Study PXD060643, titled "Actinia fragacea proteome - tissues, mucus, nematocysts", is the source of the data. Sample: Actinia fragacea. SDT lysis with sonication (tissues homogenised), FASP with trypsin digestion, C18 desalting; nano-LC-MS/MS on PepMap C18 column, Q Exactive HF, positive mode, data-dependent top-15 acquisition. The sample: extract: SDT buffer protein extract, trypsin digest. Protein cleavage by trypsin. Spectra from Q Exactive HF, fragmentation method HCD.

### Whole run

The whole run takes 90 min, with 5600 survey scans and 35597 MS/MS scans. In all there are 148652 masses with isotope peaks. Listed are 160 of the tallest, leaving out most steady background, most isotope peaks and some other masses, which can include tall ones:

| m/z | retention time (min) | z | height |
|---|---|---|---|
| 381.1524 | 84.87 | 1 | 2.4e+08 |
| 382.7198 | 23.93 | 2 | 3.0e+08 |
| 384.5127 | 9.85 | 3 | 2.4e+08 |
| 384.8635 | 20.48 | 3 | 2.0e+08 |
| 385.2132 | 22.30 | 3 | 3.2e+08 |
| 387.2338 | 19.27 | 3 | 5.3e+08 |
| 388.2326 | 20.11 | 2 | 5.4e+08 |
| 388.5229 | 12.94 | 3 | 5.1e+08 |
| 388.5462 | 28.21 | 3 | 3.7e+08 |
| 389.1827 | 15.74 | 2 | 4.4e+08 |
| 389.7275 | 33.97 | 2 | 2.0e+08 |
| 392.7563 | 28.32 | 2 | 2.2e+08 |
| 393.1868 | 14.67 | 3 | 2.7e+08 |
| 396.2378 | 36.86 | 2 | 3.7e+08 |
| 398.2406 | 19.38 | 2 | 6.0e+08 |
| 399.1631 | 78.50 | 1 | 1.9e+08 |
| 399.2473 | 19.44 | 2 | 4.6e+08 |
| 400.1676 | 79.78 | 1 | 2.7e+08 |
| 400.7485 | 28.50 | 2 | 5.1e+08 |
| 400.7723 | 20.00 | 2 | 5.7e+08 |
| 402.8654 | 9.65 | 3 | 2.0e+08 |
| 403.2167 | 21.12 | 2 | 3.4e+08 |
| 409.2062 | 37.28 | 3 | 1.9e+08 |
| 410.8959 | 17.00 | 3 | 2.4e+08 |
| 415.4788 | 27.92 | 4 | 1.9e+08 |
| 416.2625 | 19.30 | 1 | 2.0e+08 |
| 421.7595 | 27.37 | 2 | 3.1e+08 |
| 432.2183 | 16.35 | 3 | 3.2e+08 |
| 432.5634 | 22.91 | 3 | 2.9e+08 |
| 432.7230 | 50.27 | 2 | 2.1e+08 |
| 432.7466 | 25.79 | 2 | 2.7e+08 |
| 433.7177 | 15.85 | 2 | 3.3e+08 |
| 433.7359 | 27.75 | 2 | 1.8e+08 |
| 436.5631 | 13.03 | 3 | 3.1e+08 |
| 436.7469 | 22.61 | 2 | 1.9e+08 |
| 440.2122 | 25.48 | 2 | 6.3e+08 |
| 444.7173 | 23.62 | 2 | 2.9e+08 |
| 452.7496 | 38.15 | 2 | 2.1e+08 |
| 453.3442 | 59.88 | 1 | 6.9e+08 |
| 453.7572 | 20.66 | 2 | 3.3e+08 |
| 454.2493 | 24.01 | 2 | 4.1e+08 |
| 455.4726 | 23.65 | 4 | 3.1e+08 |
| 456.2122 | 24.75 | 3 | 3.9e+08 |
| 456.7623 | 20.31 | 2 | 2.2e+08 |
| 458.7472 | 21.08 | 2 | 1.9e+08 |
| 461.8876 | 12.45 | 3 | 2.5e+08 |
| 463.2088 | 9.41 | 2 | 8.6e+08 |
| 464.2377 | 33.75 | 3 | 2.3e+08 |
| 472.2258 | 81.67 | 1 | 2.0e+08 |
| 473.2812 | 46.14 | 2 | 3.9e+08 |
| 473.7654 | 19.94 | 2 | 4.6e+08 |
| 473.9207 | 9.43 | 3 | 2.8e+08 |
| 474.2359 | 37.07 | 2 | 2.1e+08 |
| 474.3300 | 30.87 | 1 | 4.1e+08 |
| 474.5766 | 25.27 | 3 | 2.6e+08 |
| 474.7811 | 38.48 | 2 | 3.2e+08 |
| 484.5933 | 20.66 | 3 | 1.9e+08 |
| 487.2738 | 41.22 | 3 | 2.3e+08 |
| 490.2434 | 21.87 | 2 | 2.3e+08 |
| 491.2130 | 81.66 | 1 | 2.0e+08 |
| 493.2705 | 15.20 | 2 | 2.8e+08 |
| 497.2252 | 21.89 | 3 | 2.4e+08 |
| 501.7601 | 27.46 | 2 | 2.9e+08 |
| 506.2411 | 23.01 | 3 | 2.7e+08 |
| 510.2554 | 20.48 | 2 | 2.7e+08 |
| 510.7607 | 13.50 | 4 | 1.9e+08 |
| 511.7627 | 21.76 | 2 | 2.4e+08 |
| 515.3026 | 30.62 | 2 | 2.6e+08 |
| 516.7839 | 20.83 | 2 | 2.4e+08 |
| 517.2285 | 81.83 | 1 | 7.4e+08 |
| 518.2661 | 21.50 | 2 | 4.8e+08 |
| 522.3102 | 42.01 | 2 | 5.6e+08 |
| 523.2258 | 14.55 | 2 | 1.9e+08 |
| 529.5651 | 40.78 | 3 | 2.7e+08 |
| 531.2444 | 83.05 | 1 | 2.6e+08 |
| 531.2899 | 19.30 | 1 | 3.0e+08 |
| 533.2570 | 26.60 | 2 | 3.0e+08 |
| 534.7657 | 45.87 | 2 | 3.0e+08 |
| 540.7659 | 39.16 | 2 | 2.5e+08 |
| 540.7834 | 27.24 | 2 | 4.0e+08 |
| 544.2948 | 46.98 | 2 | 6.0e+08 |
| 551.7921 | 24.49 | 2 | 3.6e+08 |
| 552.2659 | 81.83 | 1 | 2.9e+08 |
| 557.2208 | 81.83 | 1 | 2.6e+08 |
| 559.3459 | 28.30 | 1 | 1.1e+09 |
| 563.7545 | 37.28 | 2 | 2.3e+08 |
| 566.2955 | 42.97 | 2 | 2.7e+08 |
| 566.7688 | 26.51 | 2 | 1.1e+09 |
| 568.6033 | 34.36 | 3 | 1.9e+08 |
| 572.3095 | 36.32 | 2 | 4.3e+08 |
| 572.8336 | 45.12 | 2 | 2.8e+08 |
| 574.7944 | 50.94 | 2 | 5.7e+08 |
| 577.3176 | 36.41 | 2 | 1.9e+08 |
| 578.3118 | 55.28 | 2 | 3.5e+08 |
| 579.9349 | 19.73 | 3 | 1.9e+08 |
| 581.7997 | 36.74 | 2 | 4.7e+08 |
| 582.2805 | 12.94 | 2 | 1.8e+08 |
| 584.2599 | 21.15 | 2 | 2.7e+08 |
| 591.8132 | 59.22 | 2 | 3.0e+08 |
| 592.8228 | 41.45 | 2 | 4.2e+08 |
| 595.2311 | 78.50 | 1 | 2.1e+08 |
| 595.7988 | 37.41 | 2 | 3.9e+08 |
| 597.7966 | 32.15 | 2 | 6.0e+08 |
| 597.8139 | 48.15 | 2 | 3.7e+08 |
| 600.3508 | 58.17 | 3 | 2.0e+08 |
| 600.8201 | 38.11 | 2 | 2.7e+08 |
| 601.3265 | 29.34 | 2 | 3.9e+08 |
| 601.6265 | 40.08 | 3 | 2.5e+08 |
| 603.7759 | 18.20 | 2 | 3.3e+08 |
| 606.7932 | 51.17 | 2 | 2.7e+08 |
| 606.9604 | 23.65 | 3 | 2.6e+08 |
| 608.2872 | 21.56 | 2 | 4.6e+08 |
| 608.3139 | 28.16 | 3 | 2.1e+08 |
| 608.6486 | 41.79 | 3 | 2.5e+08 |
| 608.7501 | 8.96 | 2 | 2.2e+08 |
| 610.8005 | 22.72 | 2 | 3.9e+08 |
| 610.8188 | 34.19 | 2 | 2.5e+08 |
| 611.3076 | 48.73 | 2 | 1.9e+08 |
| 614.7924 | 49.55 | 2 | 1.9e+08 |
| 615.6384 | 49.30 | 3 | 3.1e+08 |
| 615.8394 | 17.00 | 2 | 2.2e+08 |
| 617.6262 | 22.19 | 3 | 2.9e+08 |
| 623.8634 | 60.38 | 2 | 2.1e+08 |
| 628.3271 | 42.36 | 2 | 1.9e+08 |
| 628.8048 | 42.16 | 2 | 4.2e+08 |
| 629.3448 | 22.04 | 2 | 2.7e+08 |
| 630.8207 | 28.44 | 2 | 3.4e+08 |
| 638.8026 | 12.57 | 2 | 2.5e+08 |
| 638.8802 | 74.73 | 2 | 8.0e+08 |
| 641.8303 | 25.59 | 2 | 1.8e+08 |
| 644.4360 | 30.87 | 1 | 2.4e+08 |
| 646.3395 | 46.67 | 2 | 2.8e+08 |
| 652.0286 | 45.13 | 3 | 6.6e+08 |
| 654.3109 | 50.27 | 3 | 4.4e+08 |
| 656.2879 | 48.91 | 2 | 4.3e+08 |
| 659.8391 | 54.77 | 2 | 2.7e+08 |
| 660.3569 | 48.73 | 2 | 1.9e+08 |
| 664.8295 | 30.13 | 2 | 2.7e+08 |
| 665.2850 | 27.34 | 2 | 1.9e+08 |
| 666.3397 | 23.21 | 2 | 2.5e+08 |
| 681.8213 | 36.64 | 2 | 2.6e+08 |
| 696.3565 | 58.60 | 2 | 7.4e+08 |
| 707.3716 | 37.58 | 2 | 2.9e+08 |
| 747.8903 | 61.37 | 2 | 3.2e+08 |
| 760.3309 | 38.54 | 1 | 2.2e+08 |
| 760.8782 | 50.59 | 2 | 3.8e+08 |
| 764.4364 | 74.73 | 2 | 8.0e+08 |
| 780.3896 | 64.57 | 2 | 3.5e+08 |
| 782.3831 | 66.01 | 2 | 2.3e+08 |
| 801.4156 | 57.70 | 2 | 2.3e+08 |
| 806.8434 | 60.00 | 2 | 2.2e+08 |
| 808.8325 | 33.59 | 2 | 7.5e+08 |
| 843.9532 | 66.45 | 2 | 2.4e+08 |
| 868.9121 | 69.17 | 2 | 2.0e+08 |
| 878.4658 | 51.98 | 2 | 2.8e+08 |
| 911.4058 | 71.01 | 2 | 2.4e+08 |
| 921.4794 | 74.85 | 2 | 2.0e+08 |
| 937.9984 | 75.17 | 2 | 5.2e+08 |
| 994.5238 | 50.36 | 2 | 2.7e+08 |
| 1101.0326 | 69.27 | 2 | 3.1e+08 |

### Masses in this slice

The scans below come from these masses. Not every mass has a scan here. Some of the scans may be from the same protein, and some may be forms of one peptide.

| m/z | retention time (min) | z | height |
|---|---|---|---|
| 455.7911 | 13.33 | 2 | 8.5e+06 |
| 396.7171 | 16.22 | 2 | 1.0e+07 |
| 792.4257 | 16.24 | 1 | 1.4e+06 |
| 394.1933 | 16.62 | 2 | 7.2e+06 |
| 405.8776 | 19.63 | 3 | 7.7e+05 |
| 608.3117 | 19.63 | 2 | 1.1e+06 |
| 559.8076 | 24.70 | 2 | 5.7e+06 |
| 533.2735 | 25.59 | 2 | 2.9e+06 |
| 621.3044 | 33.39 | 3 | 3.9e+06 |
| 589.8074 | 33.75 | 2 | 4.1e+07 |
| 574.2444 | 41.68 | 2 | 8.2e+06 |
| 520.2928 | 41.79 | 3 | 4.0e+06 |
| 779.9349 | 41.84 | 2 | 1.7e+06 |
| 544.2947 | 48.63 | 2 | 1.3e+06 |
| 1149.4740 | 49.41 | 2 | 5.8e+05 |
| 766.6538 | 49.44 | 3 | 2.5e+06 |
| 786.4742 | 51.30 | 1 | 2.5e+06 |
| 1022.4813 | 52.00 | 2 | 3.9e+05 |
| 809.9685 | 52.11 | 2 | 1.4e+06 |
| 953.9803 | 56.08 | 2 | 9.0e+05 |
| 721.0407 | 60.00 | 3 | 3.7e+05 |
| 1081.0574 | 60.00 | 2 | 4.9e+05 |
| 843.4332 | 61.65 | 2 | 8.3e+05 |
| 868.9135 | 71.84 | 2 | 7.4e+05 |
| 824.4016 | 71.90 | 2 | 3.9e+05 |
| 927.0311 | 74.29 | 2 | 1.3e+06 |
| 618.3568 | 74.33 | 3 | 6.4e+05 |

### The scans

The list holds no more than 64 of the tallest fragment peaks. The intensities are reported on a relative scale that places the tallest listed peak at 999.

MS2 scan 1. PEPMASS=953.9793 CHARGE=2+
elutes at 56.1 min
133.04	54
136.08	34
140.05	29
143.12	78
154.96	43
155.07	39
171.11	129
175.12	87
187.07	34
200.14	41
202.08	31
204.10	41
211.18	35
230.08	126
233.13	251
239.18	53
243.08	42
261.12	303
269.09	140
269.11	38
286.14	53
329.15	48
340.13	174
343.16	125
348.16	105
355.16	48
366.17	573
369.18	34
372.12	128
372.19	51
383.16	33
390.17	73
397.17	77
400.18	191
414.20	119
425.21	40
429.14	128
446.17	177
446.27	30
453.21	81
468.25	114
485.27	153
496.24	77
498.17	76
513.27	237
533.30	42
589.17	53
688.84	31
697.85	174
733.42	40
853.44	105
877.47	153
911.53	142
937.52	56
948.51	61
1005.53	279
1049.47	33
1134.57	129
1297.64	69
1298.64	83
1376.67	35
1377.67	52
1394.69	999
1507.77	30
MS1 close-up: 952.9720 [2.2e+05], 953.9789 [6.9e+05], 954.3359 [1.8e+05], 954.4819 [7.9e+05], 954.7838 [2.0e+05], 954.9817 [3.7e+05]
Likeliest peptide: AVDNLPYEGAGSSLSSALR (confidence 0.99)
Protein: Cochlin-like isoform X1 (LOC116287970, A0A6P8H2C5, Actinia tenebrosa)
Peak annotations: 1394.69 -> y14, 261.12 -> internal PY, 1005.53 -> y11, 233.13 -> internal PY-CO, 513.27 -> b5, 400.18 -> b4, 697.85 -> y14²⁺, 877.47 -> y9, 485.27 -> a5, 1134.57 -> y12, 171.11 -> b2, 230.08 -> internal DN, 343.16 -> internal DNL, 175.12 -> y1, 1298.64 -> y13 13C, 143.12 -> a2, 496.24 -> b5-NH3, 390.17 -> internal PYE, 1297.64 -> y13, 948.51 -> y10, 286.14 -> b3, 1377.67 -> y14-NH3, 372.19 -> a4, 329.15 -> internal VDN, 533.30 -> y5, 733.42 -> y7, 1376.67 -> y14-H2O, 187.07 -> internal EG, 136.08 -> Y immonium, 383.16 -> b4-NH3, 202.08 -> internal DN-CO, 688.84 -> y14-H2O²⁺, 1507.77 -> y15, 446.27 -> y4

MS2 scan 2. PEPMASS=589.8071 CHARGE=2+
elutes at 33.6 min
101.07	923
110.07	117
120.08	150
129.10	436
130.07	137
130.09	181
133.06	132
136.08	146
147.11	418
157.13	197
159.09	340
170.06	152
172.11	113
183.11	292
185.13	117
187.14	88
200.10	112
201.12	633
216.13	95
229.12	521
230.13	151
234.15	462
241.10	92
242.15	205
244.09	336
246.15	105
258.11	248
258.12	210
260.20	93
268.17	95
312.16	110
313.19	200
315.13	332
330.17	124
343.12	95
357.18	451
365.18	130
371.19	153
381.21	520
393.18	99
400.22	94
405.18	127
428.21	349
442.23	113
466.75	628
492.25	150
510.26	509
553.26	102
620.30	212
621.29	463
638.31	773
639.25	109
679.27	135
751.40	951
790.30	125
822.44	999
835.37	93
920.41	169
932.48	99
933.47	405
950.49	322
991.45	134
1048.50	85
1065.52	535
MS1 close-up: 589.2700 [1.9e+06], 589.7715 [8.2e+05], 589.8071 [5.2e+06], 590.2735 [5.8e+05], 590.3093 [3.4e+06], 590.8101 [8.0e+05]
Likeliest peptide: no reliable match

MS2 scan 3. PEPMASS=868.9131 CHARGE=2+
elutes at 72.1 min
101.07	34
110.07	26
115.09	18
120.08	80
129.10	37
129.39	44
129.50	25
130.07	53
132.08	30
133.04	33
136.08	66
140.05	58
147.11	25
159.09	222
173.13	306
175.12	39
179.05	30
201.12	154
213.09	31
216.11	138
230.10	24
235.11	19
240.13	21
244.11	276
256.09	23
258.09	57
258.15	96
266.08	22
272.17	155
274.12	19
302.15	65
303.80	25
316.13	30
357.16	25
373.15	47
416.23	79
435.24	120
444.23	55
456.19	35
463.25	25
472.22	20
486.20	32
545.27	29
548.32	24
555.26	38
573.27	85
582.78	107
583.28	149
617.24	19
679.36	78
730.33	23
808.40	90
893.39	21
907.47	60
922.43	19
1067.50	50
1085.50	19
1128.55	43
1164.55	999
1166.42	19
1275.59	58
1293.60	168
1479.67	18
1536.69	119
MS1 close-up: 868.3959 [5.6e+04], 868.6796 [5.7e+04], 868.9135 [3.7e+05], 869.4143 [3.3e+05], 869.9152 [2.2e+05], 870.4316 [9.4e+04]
Likeliest peptide: no reliable match

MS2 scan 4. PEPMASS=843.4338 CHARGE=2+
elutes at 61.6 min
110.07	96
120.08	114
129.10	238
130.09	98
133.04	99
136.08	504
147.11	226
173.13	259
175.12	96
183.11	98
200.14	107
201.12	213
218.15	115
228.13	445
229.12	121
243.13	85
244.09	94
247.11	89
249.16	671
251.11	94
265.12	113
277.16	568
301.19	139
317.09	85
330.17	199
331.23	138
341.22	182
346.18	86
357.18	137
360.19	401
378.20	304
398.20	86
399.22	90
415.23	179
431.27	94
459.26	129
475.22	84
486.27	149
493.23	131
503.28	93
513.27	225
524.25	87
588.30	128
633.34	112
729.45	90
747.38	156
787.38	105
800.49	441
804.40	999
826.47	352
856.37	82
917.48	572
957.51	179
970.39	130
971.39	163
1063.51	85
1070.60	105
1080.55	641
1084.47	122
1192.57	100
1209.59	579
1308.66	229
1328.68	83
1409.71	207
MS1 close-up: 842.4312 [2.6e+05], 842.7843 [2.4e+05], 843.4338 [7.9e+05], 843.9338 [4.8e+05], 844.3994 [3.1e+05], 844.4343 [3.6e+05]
Likeliest peptide: LYTVEYLGNFANGPK (confidence 0.99)
Protein: Bleomycin hydrolase (LOC116295917, A0A6P8I4L2, Actinia tenebrosa)
Peak annotations: 804.40 -> y8, 249.16 -> a2, 1080.55 -> y10, 1209.59 -> y11, 917.48 -> y9, 277.16 -> b2, 136.08 -> Y immonium, 360.19 -> b3-H2O, 378.20 -> b3, 173.13 -> internal TV-CO, 129.10 -> y1-H2O, 1308.66 -> y12, 147.11 -> y1, 201.12 -> internal TV, 1409.71 -> y13, 330.17 -> internal TVE, 415.23 -> y4, 747.38 -> y7, 486.27 -> y5, 301.19 -> y3, 493.23 -> internal YTVE, 459.26 -> b4-H2O, 588.30 -> b5-H2O, 229.12 -> internal VE, 120.08 -> F immonium, 265.12 -> internal YT, 633.34 -> y6, 787.38 -> y8-NH3, 1192.57 -> y11-NH3, 183.11 -> internal TV-H2O, 130.09 -> y1-NH3, 247.11 -> internal YT-H2O, 398.20 -> y4-NH3, 1063.51 -> y10-NH3

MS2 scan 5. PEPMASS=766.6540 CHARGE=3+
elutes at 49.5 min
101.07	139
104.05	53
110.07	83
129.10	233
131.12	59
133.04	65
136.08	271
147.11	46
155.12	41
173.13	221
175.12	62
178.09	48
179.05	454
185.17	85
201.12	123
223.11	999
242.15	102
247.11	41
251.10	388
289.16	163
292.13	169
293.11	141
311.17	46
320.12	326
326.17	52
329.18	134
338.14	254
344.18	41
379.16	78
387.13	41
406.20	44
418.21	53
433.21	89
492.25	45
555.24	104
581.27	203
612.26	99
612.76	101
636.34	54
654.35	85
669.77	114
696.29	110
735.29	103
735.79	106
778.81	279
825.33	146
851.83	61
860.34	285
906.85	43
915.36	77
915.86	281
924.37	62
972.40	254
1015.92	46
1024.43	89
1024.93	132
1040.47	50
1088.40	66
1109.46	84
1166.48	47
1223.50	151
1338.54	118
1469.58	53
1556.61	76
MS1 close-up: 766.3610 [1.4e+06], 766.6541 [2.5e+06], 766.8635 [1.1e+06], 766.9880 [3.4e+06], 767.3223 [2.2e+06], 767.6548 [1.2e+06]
Likeliest peptide: TYAVQYSM[Oxidation]DGGHFEDYQ[Deamidated]GGR (confidence 0.99)
Protein: Uncharacterized protein LOC116298543 (LOC116298543, A0A6P8ICS9, Actinia tenebrosa)
Peak annotations: 136.08 -> Y immonium, 972.40 -> y8, 581.27 -> y5, 289.16 -> y3, 1223.50 -> y11, 825.33 -> y7, 101.07 -> Q immonium, 1338.54 -> y12, 669.77 -> y12²⁺, 696.29 -> y6, 555.24 -> y9²⁺, 612.76 -> y11²⁺ 13C, 612.26 -> y11²⁺, 1109.46 -> y9, 110.07 -> H immonium, 175.12 -> y1, 418.21 -> y4, 104.05 -> M immonium, 1166.48 -> y10, 247.11 -> b2-H2O

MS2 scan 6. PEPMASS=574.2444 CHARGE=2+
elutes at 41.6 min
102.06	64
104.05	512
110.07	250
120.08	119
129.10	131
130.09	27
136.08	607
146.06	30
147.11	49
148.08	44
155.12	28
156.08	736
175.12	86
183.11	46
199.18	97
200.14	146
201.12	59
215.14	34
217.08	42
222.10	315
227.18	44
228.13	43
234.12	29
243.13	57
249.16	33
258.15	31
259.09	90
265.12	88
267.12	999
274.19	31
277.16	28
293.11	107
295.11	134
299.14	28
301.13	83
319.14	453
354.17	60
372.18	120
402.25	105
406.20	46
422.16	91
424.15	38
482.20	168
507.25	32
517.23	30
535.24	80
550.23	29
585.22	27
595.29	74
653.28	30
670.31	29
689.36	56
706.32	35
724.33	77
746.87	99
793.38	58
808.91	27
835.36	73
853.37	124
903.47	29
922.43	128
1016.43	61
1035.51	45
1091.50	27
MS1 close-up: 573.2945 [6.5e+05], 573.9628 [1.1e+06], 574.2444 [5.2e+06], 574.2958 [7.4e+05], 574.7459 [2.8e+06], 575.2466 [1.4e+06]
Likeliest peptide: unidentified

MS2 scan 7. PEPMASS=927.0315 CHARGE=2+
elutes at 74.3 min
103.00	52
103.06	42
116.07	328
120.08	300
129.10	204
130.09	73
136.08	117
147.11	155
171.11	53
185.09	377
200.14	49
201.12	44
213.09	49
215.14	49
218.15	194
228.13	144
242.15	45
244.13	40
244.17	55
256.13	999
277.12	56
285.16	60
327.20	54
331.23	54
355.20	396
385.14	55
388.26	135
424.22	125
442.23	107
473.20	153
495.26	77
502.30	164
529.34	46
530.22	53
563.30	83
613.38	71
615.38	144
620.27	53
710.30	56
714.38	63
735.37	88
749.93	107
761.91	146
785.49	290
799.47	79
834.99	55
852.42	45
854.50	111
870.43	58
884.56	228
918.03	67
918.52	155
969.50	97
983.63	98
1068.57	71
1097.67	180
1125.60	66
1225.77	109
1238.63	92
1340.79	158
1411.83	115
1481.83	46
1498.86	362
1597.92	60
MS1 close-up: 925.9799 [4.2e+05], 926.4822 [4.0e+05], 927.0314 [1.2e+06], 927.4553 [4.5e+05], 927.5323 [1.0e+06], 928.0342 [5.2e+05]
Likeliest peptide: [Acetyl]-AAAVSADKNVVGLLNGLAK (confidence 0.99)
Protein: COMM domain-containing protein 1 (LOC116287584, A0A6P8HC97, Actinia tenebrosa)
Peak annotations: 256.13 -> b3, 355.20 -> b4, 185.09 -> b2, 1498.86 -> y15, 785.49 -> y8, 884.56 -> y9, 129.10 -> y1-H2O, 218.15 -> y2, 1097.67 -> y11, 502.30 -> y5, 1340.79 -> y13, 147.11 -> y1, 918.52 -> p-NH3²⁺, 761.91 -> b16²⁺, 228.13 -> a3, 615.38 -> y6, 388.26 -> y4, 424.22 -> b5-H2O, 1411.83 -> y14, 1225.77 -> y12, 442.23 -> b5, 749.93 -> y15²⁺, 983.63 -> y10, 969.50 -> b10, 563.30 -> b12²⁺, 799.47 -> y16²⁺, 495.26 -> b6-H2O, 130.09 -> y1-NH3, 613.38 -> y12²⁺, 1068.57 -> b11, 918.03 -> p-H2O²⁺, 1125.60 -> b12, 285.16 -> internal LNG, 870.43 -> b9, 834.99 -> y17²⁺, 327.20 -> a4, 331.23 -> y3, 171.11 -> internal AV, 200.14 -> y2-H2O, 1481.83 -> y15-NH3, 852.42 -> b9-H2O, 242.15 -> internal AAV, 201.12 -> y2-NH3, 244.13 -> internal DK

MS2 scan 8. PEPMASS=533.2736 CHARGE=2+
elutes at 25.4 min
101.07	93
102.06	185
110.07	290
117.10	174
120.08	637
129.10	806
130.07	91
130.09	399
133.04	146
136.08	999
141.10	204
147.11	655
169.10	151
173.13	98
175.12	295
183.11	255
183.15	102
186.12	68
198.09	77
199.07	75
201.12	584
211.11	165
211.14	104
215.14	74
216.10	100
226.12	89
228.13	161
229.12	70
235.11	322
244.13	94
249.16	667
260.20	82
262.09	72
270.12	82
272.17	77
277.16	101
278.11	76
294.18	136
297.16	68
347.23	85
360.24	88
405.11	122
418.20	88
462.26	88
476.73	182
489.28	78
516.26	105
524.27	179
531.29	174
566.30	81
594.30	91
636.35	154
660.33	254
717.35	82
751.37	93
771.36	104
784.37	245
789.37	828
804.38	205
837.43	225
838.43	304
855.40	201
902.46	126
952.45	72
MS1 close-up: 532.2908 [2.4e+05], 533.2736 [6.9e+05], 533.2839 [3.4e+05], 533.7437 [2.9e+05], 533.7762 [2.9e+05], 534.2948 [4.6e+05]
Likeliest peptide: LPASMAANYK (confidence 0.99)
Protein: KH domain-containing, RNA-binding, signal transduction-associated protein 2-like isoform X1 (LOC116292631, A0A6P8HJ11, Actinia tenebrosa)
Peak annotations: 136.08 -> Y immonium, 129.10 -> y1-H2O, 147.11 -> y1, 130.09 -> y1-NH3, 784.37 -> y7, 855.40 -> y8, 476.73 -> y9²⁺, 524.27 -> p-H2O²⁺, 211.14 -> b2, 183.15 -> a2, 566.30 -> y5, 952.45 -> y9

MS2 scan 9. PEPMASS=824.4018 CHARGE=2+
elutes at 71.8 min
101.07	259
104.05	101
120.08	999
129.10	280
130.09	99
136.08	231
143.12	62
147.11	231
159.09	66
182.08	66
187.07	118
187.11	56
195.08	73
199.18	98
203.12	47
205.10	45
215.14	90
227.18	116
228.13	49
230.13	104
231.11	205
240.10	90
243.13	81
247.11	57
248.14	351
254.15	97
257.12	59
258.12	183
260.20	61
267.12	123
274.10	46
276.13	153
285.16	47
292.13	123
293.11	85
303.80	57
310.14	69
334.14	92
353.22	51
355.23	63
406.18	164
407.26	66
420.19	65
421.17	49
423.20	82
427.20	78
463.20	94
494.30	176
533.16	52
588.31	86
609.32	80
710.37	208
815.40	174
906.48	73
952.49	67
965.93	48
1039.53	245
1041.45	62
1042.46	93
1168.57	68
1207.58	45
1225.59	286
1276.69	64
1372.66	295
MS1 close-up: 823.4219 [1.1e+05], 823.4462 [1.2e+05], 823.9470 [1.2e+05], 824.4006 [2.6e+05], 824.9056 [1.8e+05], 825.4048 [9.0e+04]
Likeliest peptide: QFFGESEITDSFLK (confidence 0.99)
Protein: COMM domain-containing protein 1 (LOC116287584, A0A6P8HC97, Actinia tenebrosa)
Peak annotations: 120.08 -> F immonium, 248.14 -> a2, 1372.66 -> y12, 1225.59 -> y11, 129.10 -> y1-H2O, 101.07 -> a1, 1039.53 -> y9, 147.11 -> y1, 710.37 -> y6, 258.12 -> b2-H2O, 494.30 -> y4, 815.40 -> p-H2O²⁺, 406.18 -> b3-NH3, 276.13 -> b2, 187.07 -> internal GE, 130.09 -> y1-NH3, 463.20 -> b4-NH3, 334.14 -> internal FGE, 215.14 -> internal IT, 423.20 -> b3, 243.13 -> internal EI, 609.32 -> y5, 1168.57 -> y10, 952.49 -> y8, 407.26 -> y3, 260.20 -> y2, 421.17 -> internal FGES, 274.10 -> internal GES, 1207.58 -> y11-H2O, 205.10 -> internal FG

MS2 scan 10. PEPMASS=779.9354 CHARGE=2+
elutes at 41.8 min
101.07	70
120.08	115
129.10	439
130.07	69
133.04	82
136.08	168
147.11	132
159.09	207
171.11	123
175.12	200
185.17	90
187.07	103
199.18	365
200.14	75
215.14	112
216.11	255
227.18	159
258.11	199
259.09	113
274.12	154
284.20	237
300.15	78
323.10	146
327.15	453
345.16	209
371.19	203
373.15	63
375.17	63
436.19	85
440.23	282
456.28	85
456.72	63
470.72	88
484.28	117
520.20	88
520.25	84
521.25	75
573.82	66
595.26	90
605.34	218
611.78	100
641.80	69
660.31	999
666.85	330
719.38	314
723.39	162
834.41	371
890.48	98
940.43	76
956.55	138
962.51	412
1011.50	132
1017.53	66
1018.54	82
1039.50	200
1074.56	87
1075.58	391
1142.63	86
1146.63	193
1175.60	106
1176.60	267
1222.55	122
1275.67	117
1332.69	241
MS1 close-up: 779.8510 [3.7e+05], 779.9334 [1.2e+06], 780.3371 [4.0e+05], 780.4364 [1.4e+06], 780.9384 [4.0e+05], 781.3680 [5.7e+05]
Likeliest peptide: LLGEALKDNPGYLR (confidence 0.99)
Protein: Prohibitin (LOC116300145, A0A6P8IE11, Actinia tenebrosa)
Peak annotations: 962.51 -> y8, 834.41 -> y7, 199.18 -> a2, 666.85 -> y12²⁺, 719.38 -> y6, 1332.69 -> y12, 284.20 -> b3, 605.34 -> y5, 371.19 -> internal LGEA, 175.12 -> y1, 258.11 -> internal GEA, 1146.63 -> y10, 136.08 -> Y immonium, 723.39 -> y13²⁺, 227.18 -> b2, 484.28 -> b5, 1275.67 -> y11, 456.28 -> a5, 300.15 -> internal LGE, 573.82 -> y10²⁺

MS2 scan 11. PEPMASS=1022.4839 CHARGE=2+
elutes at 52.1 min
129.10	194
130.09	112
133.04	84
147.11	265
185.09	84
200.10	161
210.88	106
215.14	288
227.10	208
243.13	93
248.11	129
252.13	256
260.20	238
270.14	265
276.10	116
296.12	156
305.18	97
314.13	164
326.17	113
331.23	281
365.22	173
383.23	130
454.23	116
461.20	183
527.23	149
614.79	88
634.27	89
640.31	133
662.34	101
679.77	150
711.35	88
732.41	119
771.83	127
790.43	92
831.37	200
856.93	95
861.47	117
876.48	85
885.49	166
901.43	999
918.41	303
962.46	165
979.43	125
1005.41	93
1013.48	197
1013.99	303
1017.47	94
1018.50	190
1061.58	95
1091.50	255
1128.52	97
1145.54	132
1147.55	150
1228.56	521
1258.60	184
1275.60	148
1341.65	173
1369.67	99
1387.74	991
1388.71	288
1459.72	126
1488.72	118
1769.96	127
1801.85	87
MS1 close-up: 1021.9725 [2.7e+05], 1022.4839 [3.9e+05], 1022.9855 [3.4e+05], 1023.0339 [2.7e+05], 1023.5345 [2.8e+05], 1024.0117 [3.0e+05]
Likeliest peptide: EIPSEFLHEDDQC[Carbamidomethyl]IAIK (confidence 0.90)
Protein: Histidine triad nucleotide-binding protein 1-like (LOC116301312, A0A6P8IH83, Actinia tenebrosa)
Peak annotations: 901.43 -> y15²⁺, 1228.56 -> y10, 1013.99 -> p-NH3²⁺, 215.14 -> a2, 331.23 -> y3, 147.11 -> y1, 1091.50 -> y9, 260.20 -> y2, 1013.48 -> p-H2O²⁺, 129.10 -> y1-H2O, 461.20 -> internal PSEF, 1341.65 -> y11, 962.46 -> y8, 314.13 -> internal PSE, 296.12 -> internal PSE-H2O, 732.41 -> y6, 1488.72 -> y12, 130.09 -> y1-NH3, 243.13 -> b2, 614.79 -> y10²⁺, 711.35 -> internal PSEFLH, 1801.85 -> y15, 133.04 -> C(cam) immonium

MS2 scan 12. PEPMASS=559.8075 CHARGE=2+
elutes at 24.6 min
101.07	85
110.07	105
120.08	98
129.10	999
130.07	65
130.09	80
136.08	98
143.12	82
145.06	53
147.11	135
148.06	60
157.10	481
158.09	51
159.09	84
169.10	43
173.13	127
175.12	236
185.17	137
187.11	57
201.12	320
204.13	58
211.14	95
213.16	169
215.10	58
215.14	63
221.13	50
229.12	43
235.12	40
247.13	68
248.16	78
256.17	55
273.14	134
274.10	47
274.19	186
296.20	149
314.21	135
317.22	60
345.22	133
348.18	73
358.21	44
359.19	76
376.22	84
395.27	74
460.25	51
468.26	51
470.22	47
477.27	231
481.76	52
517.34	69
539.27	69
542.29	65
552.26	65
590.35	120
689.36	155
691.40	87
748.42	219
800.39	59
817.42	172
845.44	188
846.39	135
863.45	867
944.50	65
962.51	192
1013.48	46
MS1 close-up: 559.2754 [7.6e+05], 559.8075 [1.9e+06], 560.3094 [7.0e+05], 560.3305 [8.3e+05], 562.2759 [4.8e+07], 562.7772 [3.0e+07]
Likeliest peptide: no confident match

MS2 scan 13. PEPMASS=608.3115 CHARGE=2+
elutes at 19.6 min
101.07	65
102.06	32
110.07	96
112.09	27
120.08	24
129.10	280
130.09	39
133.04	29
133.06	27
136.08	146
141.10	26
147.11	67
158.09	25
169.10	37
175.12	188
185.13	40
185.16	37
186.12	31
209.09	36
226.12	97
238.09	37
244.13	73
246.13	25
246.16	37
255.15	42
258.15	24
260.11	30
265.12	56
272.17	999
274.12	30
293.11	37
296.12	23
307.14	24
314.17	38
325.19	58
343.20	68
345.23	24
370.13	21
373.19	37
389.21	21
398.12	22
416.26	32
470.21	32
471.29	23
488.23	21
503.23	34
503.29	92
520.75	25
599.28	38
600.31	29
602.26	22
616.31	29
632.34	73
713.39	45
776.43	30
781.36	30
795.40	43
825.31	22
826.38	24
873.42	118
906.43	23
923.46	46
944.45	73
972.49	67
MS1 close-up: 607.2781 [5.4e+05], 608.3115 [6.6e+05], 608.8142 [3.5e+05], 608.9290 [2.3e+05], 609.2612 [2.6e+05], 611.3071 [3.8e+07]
Likeliest peptide: DKVC[Carbamidomethyl]IVNDPR (confidence 0.99)
Protein: Bleomycin hydrolase (LOC116295917, A0A6P8I4L2, Actinia tenebrosa)
Peak annotations: 272.17 -> y2, 175.12 -> y1, 873.42 -> y7, 226.12 -> b2-H2O, 944.45 -> b8, 244.13 -> b2, 343.20 -> b3, 972.49 -> y8, 325.19 -> b3-H2O, 713.39 -> y6, 255.15 -> y2-NH3, 599.28 -> b5-NH3, 373.19 -> internal VC[Carbamidomethyl]I, 503.23 -> b4, 274.12 -> internal C[Carbamidomethyl]I, 260.11 -> internal VC[Carbamidomethyl], 600.31 -> y5, 133.04 -> C(cam) immonium, 616.31 -> b5, 112.09 -> R-NH3 immonium, 158.09 -> y1-NH3, 246.13 -> internal C[Carbamidomethyl]I-CO

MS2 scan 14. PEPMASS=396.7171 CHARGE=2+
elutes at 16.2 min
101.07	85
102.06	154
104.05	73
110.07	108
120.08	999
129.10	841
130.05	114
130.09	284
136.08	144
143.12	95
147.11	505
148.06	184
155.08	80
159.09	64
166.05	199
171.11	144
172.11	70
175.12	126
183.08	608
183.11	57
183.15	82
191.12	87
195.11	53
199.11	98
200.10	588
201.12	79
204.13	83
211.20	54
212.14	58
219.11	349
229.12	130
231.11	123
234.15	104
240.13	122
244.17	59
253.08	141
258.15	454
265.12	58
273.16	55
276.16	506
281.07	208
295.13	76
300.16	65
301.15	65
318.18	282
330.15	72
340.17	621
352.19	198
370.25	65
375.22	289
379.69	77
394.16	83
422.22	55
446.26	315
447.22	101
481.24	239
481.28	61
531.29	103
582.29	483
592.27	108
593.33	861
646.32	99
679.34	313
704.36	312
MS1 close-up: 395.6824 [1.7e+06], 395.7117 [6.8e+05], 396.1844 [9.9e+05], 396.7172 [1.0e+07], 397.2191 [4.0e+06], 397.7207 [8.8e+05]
Likeliest peptide: AQFAVEK (confidence 0.99)
Protein: Prohibitin (LOC116300145, A0A6P8IE11, Actinia tenebrosa)
Peak annotations: 120.08 -> F immonium, 593.33 -> y5, 129.10 -> y1-H2O, 183.08 -> b2-NH3, 200.10 -> b2, 276.16 -> y2, 147.11 -> y1, 258.15 -> y2-H2O, 219.11 -> internal FA, 446.26 -> y4, 704.36 -> y6-NH3, 375.22 -> y3, 130.09 -> y1-NH3, 318.18 -> internal FAV, 352.19 -> y6-H2O²⁺, 102.06 -> E immonium, 171.11 -> internal AV, 229.12 -> internal VE, 447.22 -> internal FAVE, 646.32 -> b6, 143.12 -> internal AV-CO, 191.12 -> internal FA-CO, 101.07 -> Q immonium, 201.12 -> internal VE-CO, 330.15 -> b3-NH3, 172.11 -> a2, 300.16 -> internal AVE

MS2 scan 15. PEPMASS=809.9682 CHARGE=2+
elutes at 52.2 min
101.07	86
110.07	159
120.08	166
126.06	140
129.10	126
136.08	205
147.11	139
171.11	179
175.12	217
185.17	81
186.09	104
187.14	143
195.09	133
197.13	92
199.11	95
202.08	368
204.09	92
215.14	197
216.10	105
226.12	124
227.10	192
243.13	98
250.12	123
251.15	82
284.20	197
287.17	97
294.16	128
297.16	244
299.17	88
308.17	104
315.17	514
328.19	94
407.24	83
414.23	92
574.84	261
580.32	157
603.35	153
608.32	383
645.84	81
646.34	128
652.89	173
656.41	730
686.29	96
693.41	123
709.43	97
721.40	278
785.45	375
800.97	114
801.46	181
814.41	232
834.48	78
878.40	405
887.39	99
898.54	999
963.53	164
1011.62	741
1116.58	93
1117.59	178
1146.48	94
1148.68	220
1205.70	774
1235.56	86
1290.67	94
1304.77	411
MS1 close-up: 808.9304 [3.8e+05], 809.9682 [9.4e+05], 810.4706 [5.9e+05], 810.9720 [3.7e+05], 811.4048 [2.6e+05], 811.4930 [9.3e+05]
Likeliest peptide: NSIVGHILEP[Oxidation]AIIAR (confidence 0.70)
Protein: Uncharacterized protein LOC116298543 (LOC116298543, A0A6P8ICS9, Actinia tenebrosa), if the peptide is right
Peak annotations: 898.54 -> y8, 1205.70 -> y11, 1011.62 -> y9, 656.41 -> y6, 315.17 -> b3, 1304.77 -> y12, 608.32 -> b6, 785.45 -> y7, 202.08 -> b2, 721.40 -> b7, 574.84 -> y10²⁺, 297.16 -> b3-H2O, 1148.68 -> y10, 175.12 -> y1, 215.14 -> internal LE-CO, 801.46 -> p-NH3²⁺, 652.89 -> y12²⁺, 963.53 -> b9, 110.07 -> H immonium, 580.32 -> a6, 603.35 -> y11²⁺, 195.09 -> internal GH, 294.16 -> internal VGH, 693.41 -> a7, 800.97 -> p-H2O²⁺, 308.17 -> internal GHI, 243.13 -> internal LE, 709.43 -> y13²⁺, 287.17 -> a3, 414.23 -> b4, 407.24 -> internal IVGH, 251.15 -> internal HI, 834.48 -> b8

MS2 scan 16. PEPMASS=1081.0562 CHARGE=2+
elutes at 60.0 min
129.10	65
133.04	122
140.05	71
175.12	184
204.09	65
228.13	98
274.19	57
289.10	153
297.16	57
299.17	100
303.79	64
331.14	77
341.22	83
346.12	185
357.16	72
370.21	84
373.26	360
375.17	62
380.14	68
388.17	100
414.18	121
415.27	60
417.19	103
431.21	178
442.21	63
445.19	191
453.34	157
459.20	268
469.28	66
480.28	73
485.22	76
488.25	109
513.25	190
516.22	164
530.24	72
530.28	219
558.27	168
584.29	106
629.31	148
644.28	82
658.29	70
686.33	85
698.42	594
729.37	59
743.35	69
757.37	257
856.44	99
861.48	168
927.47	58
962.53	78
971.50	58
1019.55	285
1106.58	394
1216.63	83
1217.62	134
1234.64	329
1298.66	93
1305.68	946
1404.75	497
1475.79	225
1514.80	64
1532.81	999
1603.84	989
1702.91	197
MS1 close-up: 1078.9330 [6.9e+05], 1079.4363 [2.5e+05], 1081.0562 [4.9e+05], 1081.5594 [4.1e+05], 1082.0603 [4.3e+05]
Likeliest peptide: LGC[Carbamidomethyl]GAVAGAVAQSGTYPLDVVR (confidence 0.99)
Protein: Mitochondrial substrate carrier family protein V-like (LOC116300715, A0A6P8IFM6, Actinia tenebrosa)
Peak annotations: 1532.81 -> y15, 1603.84 -> y16, 1305.68 -> y12, 698.42 -> y6, 1404.75 -> y13, 1106.58 -> y10, 373.26 -> y3, 1234.64 -> y11, 1019.55 -> y9, 459.20 -> b5, 757.37 -> b9, 1475.79 -> y14, 530.28 -> a6, 1702.91 -> y17, 346.12 -> internal GC[Carbamidomethyl]GA, 175.12 -> y1, 431.21 -> a5, 861.48 -> y7, 558.27 -> b6, 289.10 -> internal C[Carbamidomethyl]GA, 629.31 -> b7, 1217.62 -> y11-NH3, 133.04 -> C(cam) immonium, 388.17 -> b4, 299.17 -> internal VAQ, 856.44 -> b10, 228.13 -> internal GAV, 686.33 -> b8, 370.21 -> internal AVAQ, 1216.63 -> y11-H2O, 962.53 -> y8, 331.14 -> b3, 1514.80 -> y15-H2O, 729.37 -> a9, 927.47 -> b11, 274.19 -> y2

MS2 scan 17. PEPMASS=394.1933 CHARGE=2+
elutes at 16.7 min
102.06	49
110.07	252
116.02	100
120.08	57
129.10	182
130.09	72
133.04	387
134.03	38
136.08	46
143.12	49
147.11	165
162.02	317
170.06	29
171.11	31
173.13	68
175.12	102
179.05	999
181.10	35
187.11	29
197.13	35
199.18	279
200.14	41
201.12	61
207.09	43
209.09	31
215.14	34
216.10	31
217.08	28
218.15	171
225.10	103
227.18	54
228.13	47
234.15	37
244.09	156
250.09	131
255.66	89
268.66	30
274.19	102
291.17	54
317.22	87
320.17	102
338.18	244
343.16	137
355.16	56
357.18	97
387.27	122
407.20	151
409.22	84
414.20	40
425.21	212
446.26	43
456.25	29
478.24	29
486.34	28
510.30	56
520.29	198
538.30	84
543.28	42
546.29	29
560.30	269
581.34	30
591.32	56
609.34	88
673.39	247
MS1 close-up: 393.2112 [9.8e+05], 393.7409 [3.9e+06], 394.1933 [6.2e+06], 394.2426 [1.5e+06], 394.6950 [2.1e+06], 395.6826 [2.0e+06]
Likeliest peptide: SIHSLAC[Carbamidomethyl] (confidence 0.70) or SLHSLAC[Carbamidomethyl] (confidence 0.25)
These differ only by I and L, which have the same mass.
Protein: Uncharacterized protein LOC116298543 (LOC116298543, A0A6P8ICS9, Actinia tenebrosa)
Peak annotations (first sequence): 179.05 -> y1, 133.04 -> C(cam) immonium, 110.07 -> H immonium, 338.18 -> b3, 425.21 -> b4, 520.29 -> b5-H2O, 407.20 -> b4-H2O, 250.09 -> y2, 320.17 -> b3-H2O, 609.34 -> b6, 409.22 -> internal HSLA, 538.30 -> b5, 173.13 -> a2, 201.12 -> b2, 591.32 -> b6-H2O, 510.30 -> a5, 581.34 -> a6

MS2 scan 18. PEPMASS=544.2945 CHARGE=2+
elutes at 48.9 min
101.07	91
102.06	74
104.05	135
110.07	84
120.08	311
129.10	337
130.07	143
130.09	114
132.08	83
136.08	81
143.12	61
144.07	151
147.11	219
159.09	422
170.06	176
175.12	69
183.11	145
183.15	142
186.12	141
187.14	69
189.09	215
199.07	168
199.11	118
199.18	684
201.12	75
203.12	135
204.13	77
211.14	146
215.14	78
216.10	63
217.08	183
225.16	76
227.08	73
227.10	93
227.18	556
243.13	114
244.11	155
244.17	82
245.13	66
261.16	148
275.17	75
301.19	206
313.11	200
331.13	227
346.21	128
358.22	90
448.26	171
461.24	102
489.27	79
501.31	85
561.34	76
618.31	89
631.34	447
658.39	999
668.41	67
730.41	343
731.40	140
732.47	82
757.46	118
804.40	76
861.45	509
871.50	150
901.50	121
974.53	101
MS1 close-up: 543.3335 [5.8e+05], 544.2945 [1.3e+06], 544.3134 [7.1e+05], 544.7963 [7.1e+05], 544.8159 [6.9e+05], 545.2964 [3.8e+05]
Likeliest peptide: WGLIEVENK (confidence 0.90)
Protein: Neuronal-specific septin-3-like isoform X1 (LOC116302183, A0A6P8IKI7, Actinia tenebrosa)
Peak annotations: 159.09 -> W immonium, 129.10 -> y1-H2O, 147.11 -> y1, 244.11 -> b2, 261.16 -> y2, 731.40 -> y6, 901.50 -> y8, 130.09 -> y1-NH3, 618.31 -> y5, 489.27 -> y4, 102.06 -> E immonium

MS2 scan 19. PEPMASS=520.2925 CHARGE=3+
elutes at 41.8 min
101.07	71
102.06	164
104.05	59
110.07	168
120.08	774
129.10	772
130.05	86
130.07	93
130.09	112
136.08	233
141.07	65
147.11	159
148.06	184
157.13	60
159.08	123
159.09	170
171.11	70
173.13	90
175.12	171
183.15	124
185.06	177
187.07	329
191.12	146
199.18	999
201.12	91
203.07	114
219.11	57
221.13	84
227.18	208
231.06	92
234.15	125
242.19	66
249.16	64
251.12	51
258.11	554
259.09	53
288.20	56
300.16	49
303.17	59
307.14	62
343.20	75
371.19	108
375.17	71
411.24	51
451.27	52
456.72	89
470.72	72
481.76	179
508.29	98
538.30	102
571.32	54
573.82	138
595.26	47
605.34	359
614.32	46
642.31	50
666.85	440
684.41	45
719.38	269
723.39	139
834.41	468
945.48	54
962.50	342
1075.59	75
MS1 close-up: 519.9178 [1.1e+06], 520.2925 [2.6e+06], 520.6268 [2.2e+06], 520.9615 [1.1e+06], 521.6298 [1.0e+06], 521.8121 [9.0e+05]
Same neutral mass as scan 10, in a different charge state and at about the same time. Recurring here: scan 10's y1, y5, y6, y7, y8, y10²⁺, y12²⁺ and y13²⁺.
Likeliest peptide: LLGEALKDNPGYLR (confidence 0.99)
Protein: Prohibitin (LOC116300145, A0A6P8IE11, Actinia tenebrosa)
Peak annotations: 199.18 -> a2, 258.11 -> internal GEA, 834.41 -> y7, 666.85 -> y12²⁺, 605.34 -> y5, 962.50 -> y8, 187.07 -> internal GE, 719.38 -> y6, 136.08 -> Y immonium, 227.18 -> b2, 481.76 -> y8²⁺, 175.12 -> y1, 102.06 -> E immonium, 723.39 -> y13²⁺, 573.82 -> y10²⁺, 159.08 -> internal GE-CO, 371.19 -> internal LGEA, 538.30 -> y9²⁺, 508.29 -> y4, 1075.59 -> y9, 171.11 -> internal LG, 242.19 -> internal LK, 303.17 -> y5²⁺, 288.20 -> y2, 945.48 -> y8-NH3, 451.27 -> y3, 300.16 -> internal LGE

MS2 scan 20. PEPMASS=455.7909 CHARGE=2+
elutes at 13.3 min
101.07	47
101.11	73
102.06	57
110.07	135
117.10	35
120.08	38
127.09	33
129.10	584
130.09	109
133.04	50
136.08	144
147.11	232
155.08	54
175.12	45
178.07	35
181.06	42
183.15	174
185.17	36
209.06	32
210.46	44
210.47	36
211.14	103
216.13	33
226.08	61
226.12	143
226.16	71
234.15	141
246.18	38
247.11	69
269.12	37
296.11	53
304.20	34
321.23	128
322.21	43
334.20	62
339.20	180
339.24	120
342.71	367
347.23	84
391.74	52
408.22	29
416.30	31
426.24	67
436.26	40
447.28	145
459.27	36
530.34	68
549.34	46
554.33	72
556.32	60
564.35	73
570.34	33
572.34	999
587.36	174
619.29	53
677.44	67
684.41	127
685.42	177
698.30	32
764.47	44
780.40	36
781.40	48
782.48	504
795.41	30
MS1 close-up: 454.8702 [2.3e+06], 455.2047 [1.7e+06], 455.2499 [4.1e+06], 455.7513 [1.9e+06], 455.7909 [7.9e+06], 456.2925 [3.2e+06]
Likeliest peptide: KPIPQLSK (confidence 0.99)
Protein: Histidine triad nucleotide-binding protein 1-like (LOC116301312, A0A6P8IH83, Actinia tenebrosa)
Peak annotations: 572.34 -> y5, 129.10 -> y1-H2O, 782.48 -> y7, 147.11 -> y1, 339.20 -> internal IPQ, 685.42 -> y6, 183.15 -> internal PI-CO, 447.28 -> p-NH3²⁺, 226.12 -> internal PQ, 234.15 -> y2, 321.23 -> b3-H2O, 339.24 -> b3, 130.09 -> y1-NH3, 211.14 -> internal PI, 347.23 -> y3, 101.11 -> a1, 564.35 -> b5, 554.33 -> y5-H2O, 226.16 -> b2, 426.24 -> internal PQLS, 677.44 -> b6, 391.74 -> y7²⁺, 101.07 -> Q immonium, 549.34 -> internal PIPQL, 764.47 -> b7, 322.21 -> b3-NH3, 436.26 -> internal PIPQ, 216.13 -> y2-H2O

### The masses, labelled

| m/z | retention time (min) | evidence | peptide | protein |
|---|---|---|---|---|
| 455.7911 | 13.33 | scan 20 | KPIPQLSK | Histidine triad nucleotide-binding protein 1-like (A0A6P8IH83) |
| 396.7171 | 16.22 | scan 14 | AQFAVEK | Prohibitin (A0A6P8IE11) |
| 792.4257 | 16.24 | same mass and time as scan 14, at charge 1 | AQFAVEK | Prohibitin (A0A6P8IE11) |
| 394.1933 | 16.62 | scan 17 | SIHSLAC[Carbamidomethyl] (I or L uncertain) | Uncharacterized protein LOC116298543 (A0A6P8ICS9) |
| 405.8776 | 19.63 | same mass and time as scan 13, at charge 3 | DKVC[Carbamidomethyl]IVNDPR | Bleomycin hydrolase (A0A6P8I4L2) |
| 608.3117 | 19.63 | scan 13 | DKVC[Carbamidomethyl]IVNDPR | Bleomycin hydrolase (A0A6P8I4L2) |
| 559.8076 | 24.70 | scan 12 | no label | - |
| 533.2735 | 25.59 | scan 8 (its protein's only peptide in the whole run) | LPASMAANYK | KH domain-containing, RNA-binding, signal transduction-associated protein 2-like isoform X1 (A0A6P8HJ11) (rests on one peptide) |
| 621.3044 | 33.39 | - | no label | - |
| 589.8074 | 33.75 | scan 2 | no label | - |
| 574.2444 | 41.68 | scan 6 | no label | - |
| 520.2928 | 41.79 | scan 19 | LLGEALKDNPGYLR | Prohibitin (A0A6P8IE11) |
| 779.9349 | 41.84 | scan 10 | LLGEALKDNPGYLR | Prohibitin (A0A6P8IE11) |
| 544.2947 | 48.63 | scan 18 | WGLIEVENK | Neuronal-specific septin-3-like isoform X1 (A0A6P8IKI7) |
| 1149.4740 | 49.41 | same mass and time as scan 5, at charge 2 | TYAVQYSM[Oxidation]DGGHFEDYQ[Deamidated]GGR | Uncharacterized protein LOC116298543 (A0A6P8ICS9) |
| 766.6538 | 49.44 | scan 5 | TYAVQYSM[Oxidation]DGGHFEDYQ[Deamidated]GGR | Uncharacterized protein LOC116298543 (A0A6P8ICS9) |
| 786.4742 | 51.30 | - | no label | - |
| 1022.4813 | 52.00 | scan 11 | EIPSEFLHEDDQC[Carbamidomethyl]IAIK | Histidine triad nucleotide-binding protein 1-like (A0A6P8IH83) |
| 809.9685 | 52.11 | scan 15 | NSIVGHILEP[Oxidation]AIIAR (uncertain) | Uncharacterized protein LOC116298543 (A0A6P8ICS9), if the peptide is right |
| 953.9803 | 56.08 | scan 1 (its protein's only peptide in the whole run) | AVDNLPYEGAGSSLSSALR | Cochlin-like isoform X1 (A0A6P8H2C5) (rests on one peptide) |
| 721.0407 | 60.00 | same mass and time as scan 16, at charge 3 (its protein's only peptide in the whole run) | LGC[Carbamidomethyl]GAVAGAVAQSGTYPLDVVR | Mitochondrial substrate carrier family protein V-like (A0A6P8IFM6) (rests on one peptide) |
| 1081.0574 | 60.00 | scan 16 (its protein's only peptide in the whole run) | LGC[Carbamidomethyl]GAVAGAVAQSGTYPLDVVR | Mitochondrial substrate carrier family protein V-like (A0A6P8IFM6) (rests on one peptide) |
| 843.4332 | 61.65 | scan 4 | LYTVEYLGNFANGPK | Bleomycin hydrolase (A0A6P8I4L2) |
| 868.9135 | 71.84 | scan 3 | no label | - |
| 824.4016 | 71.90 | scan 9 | QFFGESEITDSFLK | COMM domain-containing protein 1 (A0A6P8HC97) |
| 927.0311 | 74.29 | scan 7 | [Acetyl]-AAAVSADKNVVGLLNGLAK | COMM domain-containing protein 1 (A0A6P8HC97) |
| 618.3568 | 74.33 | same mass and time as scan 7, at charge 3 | [Acetyl]-AAAVSADKNVVGLLNGLAK | COMM domain-containing protein 1 (A0A6P8HC97) |

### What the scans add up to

- Scans 4 and 13: 2 peptides of Bleomycin hydrolase (LOC116295917, A0A6P8I4L2, Actinia tenebrosa). These scans cover residues 271-280 and 286-300 of its 488 residues.
- Scans 5 and 17: 2 peptides of Uncharacterized protein LOC116298543 (LOC116298543, A0A6P8ICS9, Actinia tenebrosa). These scans cover residues 92-98 and 1701-1720 of its 2433 residues. Scan 15 may belong here too.
- Scans 7 and 9: 2 peptides of COMM domain-containing protein 1 (LOC116287584, A0A6P8HC97, Actinia tenebrosa). These scans cover residues 2-20 and 22-35 of its 197 residues.
- Scans 10, 14 and 19: 2 peptides of Prohibitin (LOC116300145, A0A6P8IE11, Actinia tenebrosa). These scans cover residues 209-215 and 236-249 of its 298 residues.
- Scans 11 and 20: 2 peptides of Histidine triad nucleotide-binding protein 1-like (LOC116301312, A0A6P8IH83, Actinia tenebrosa). These scans cover residues 15-31 and 47-54 of its 115 residues.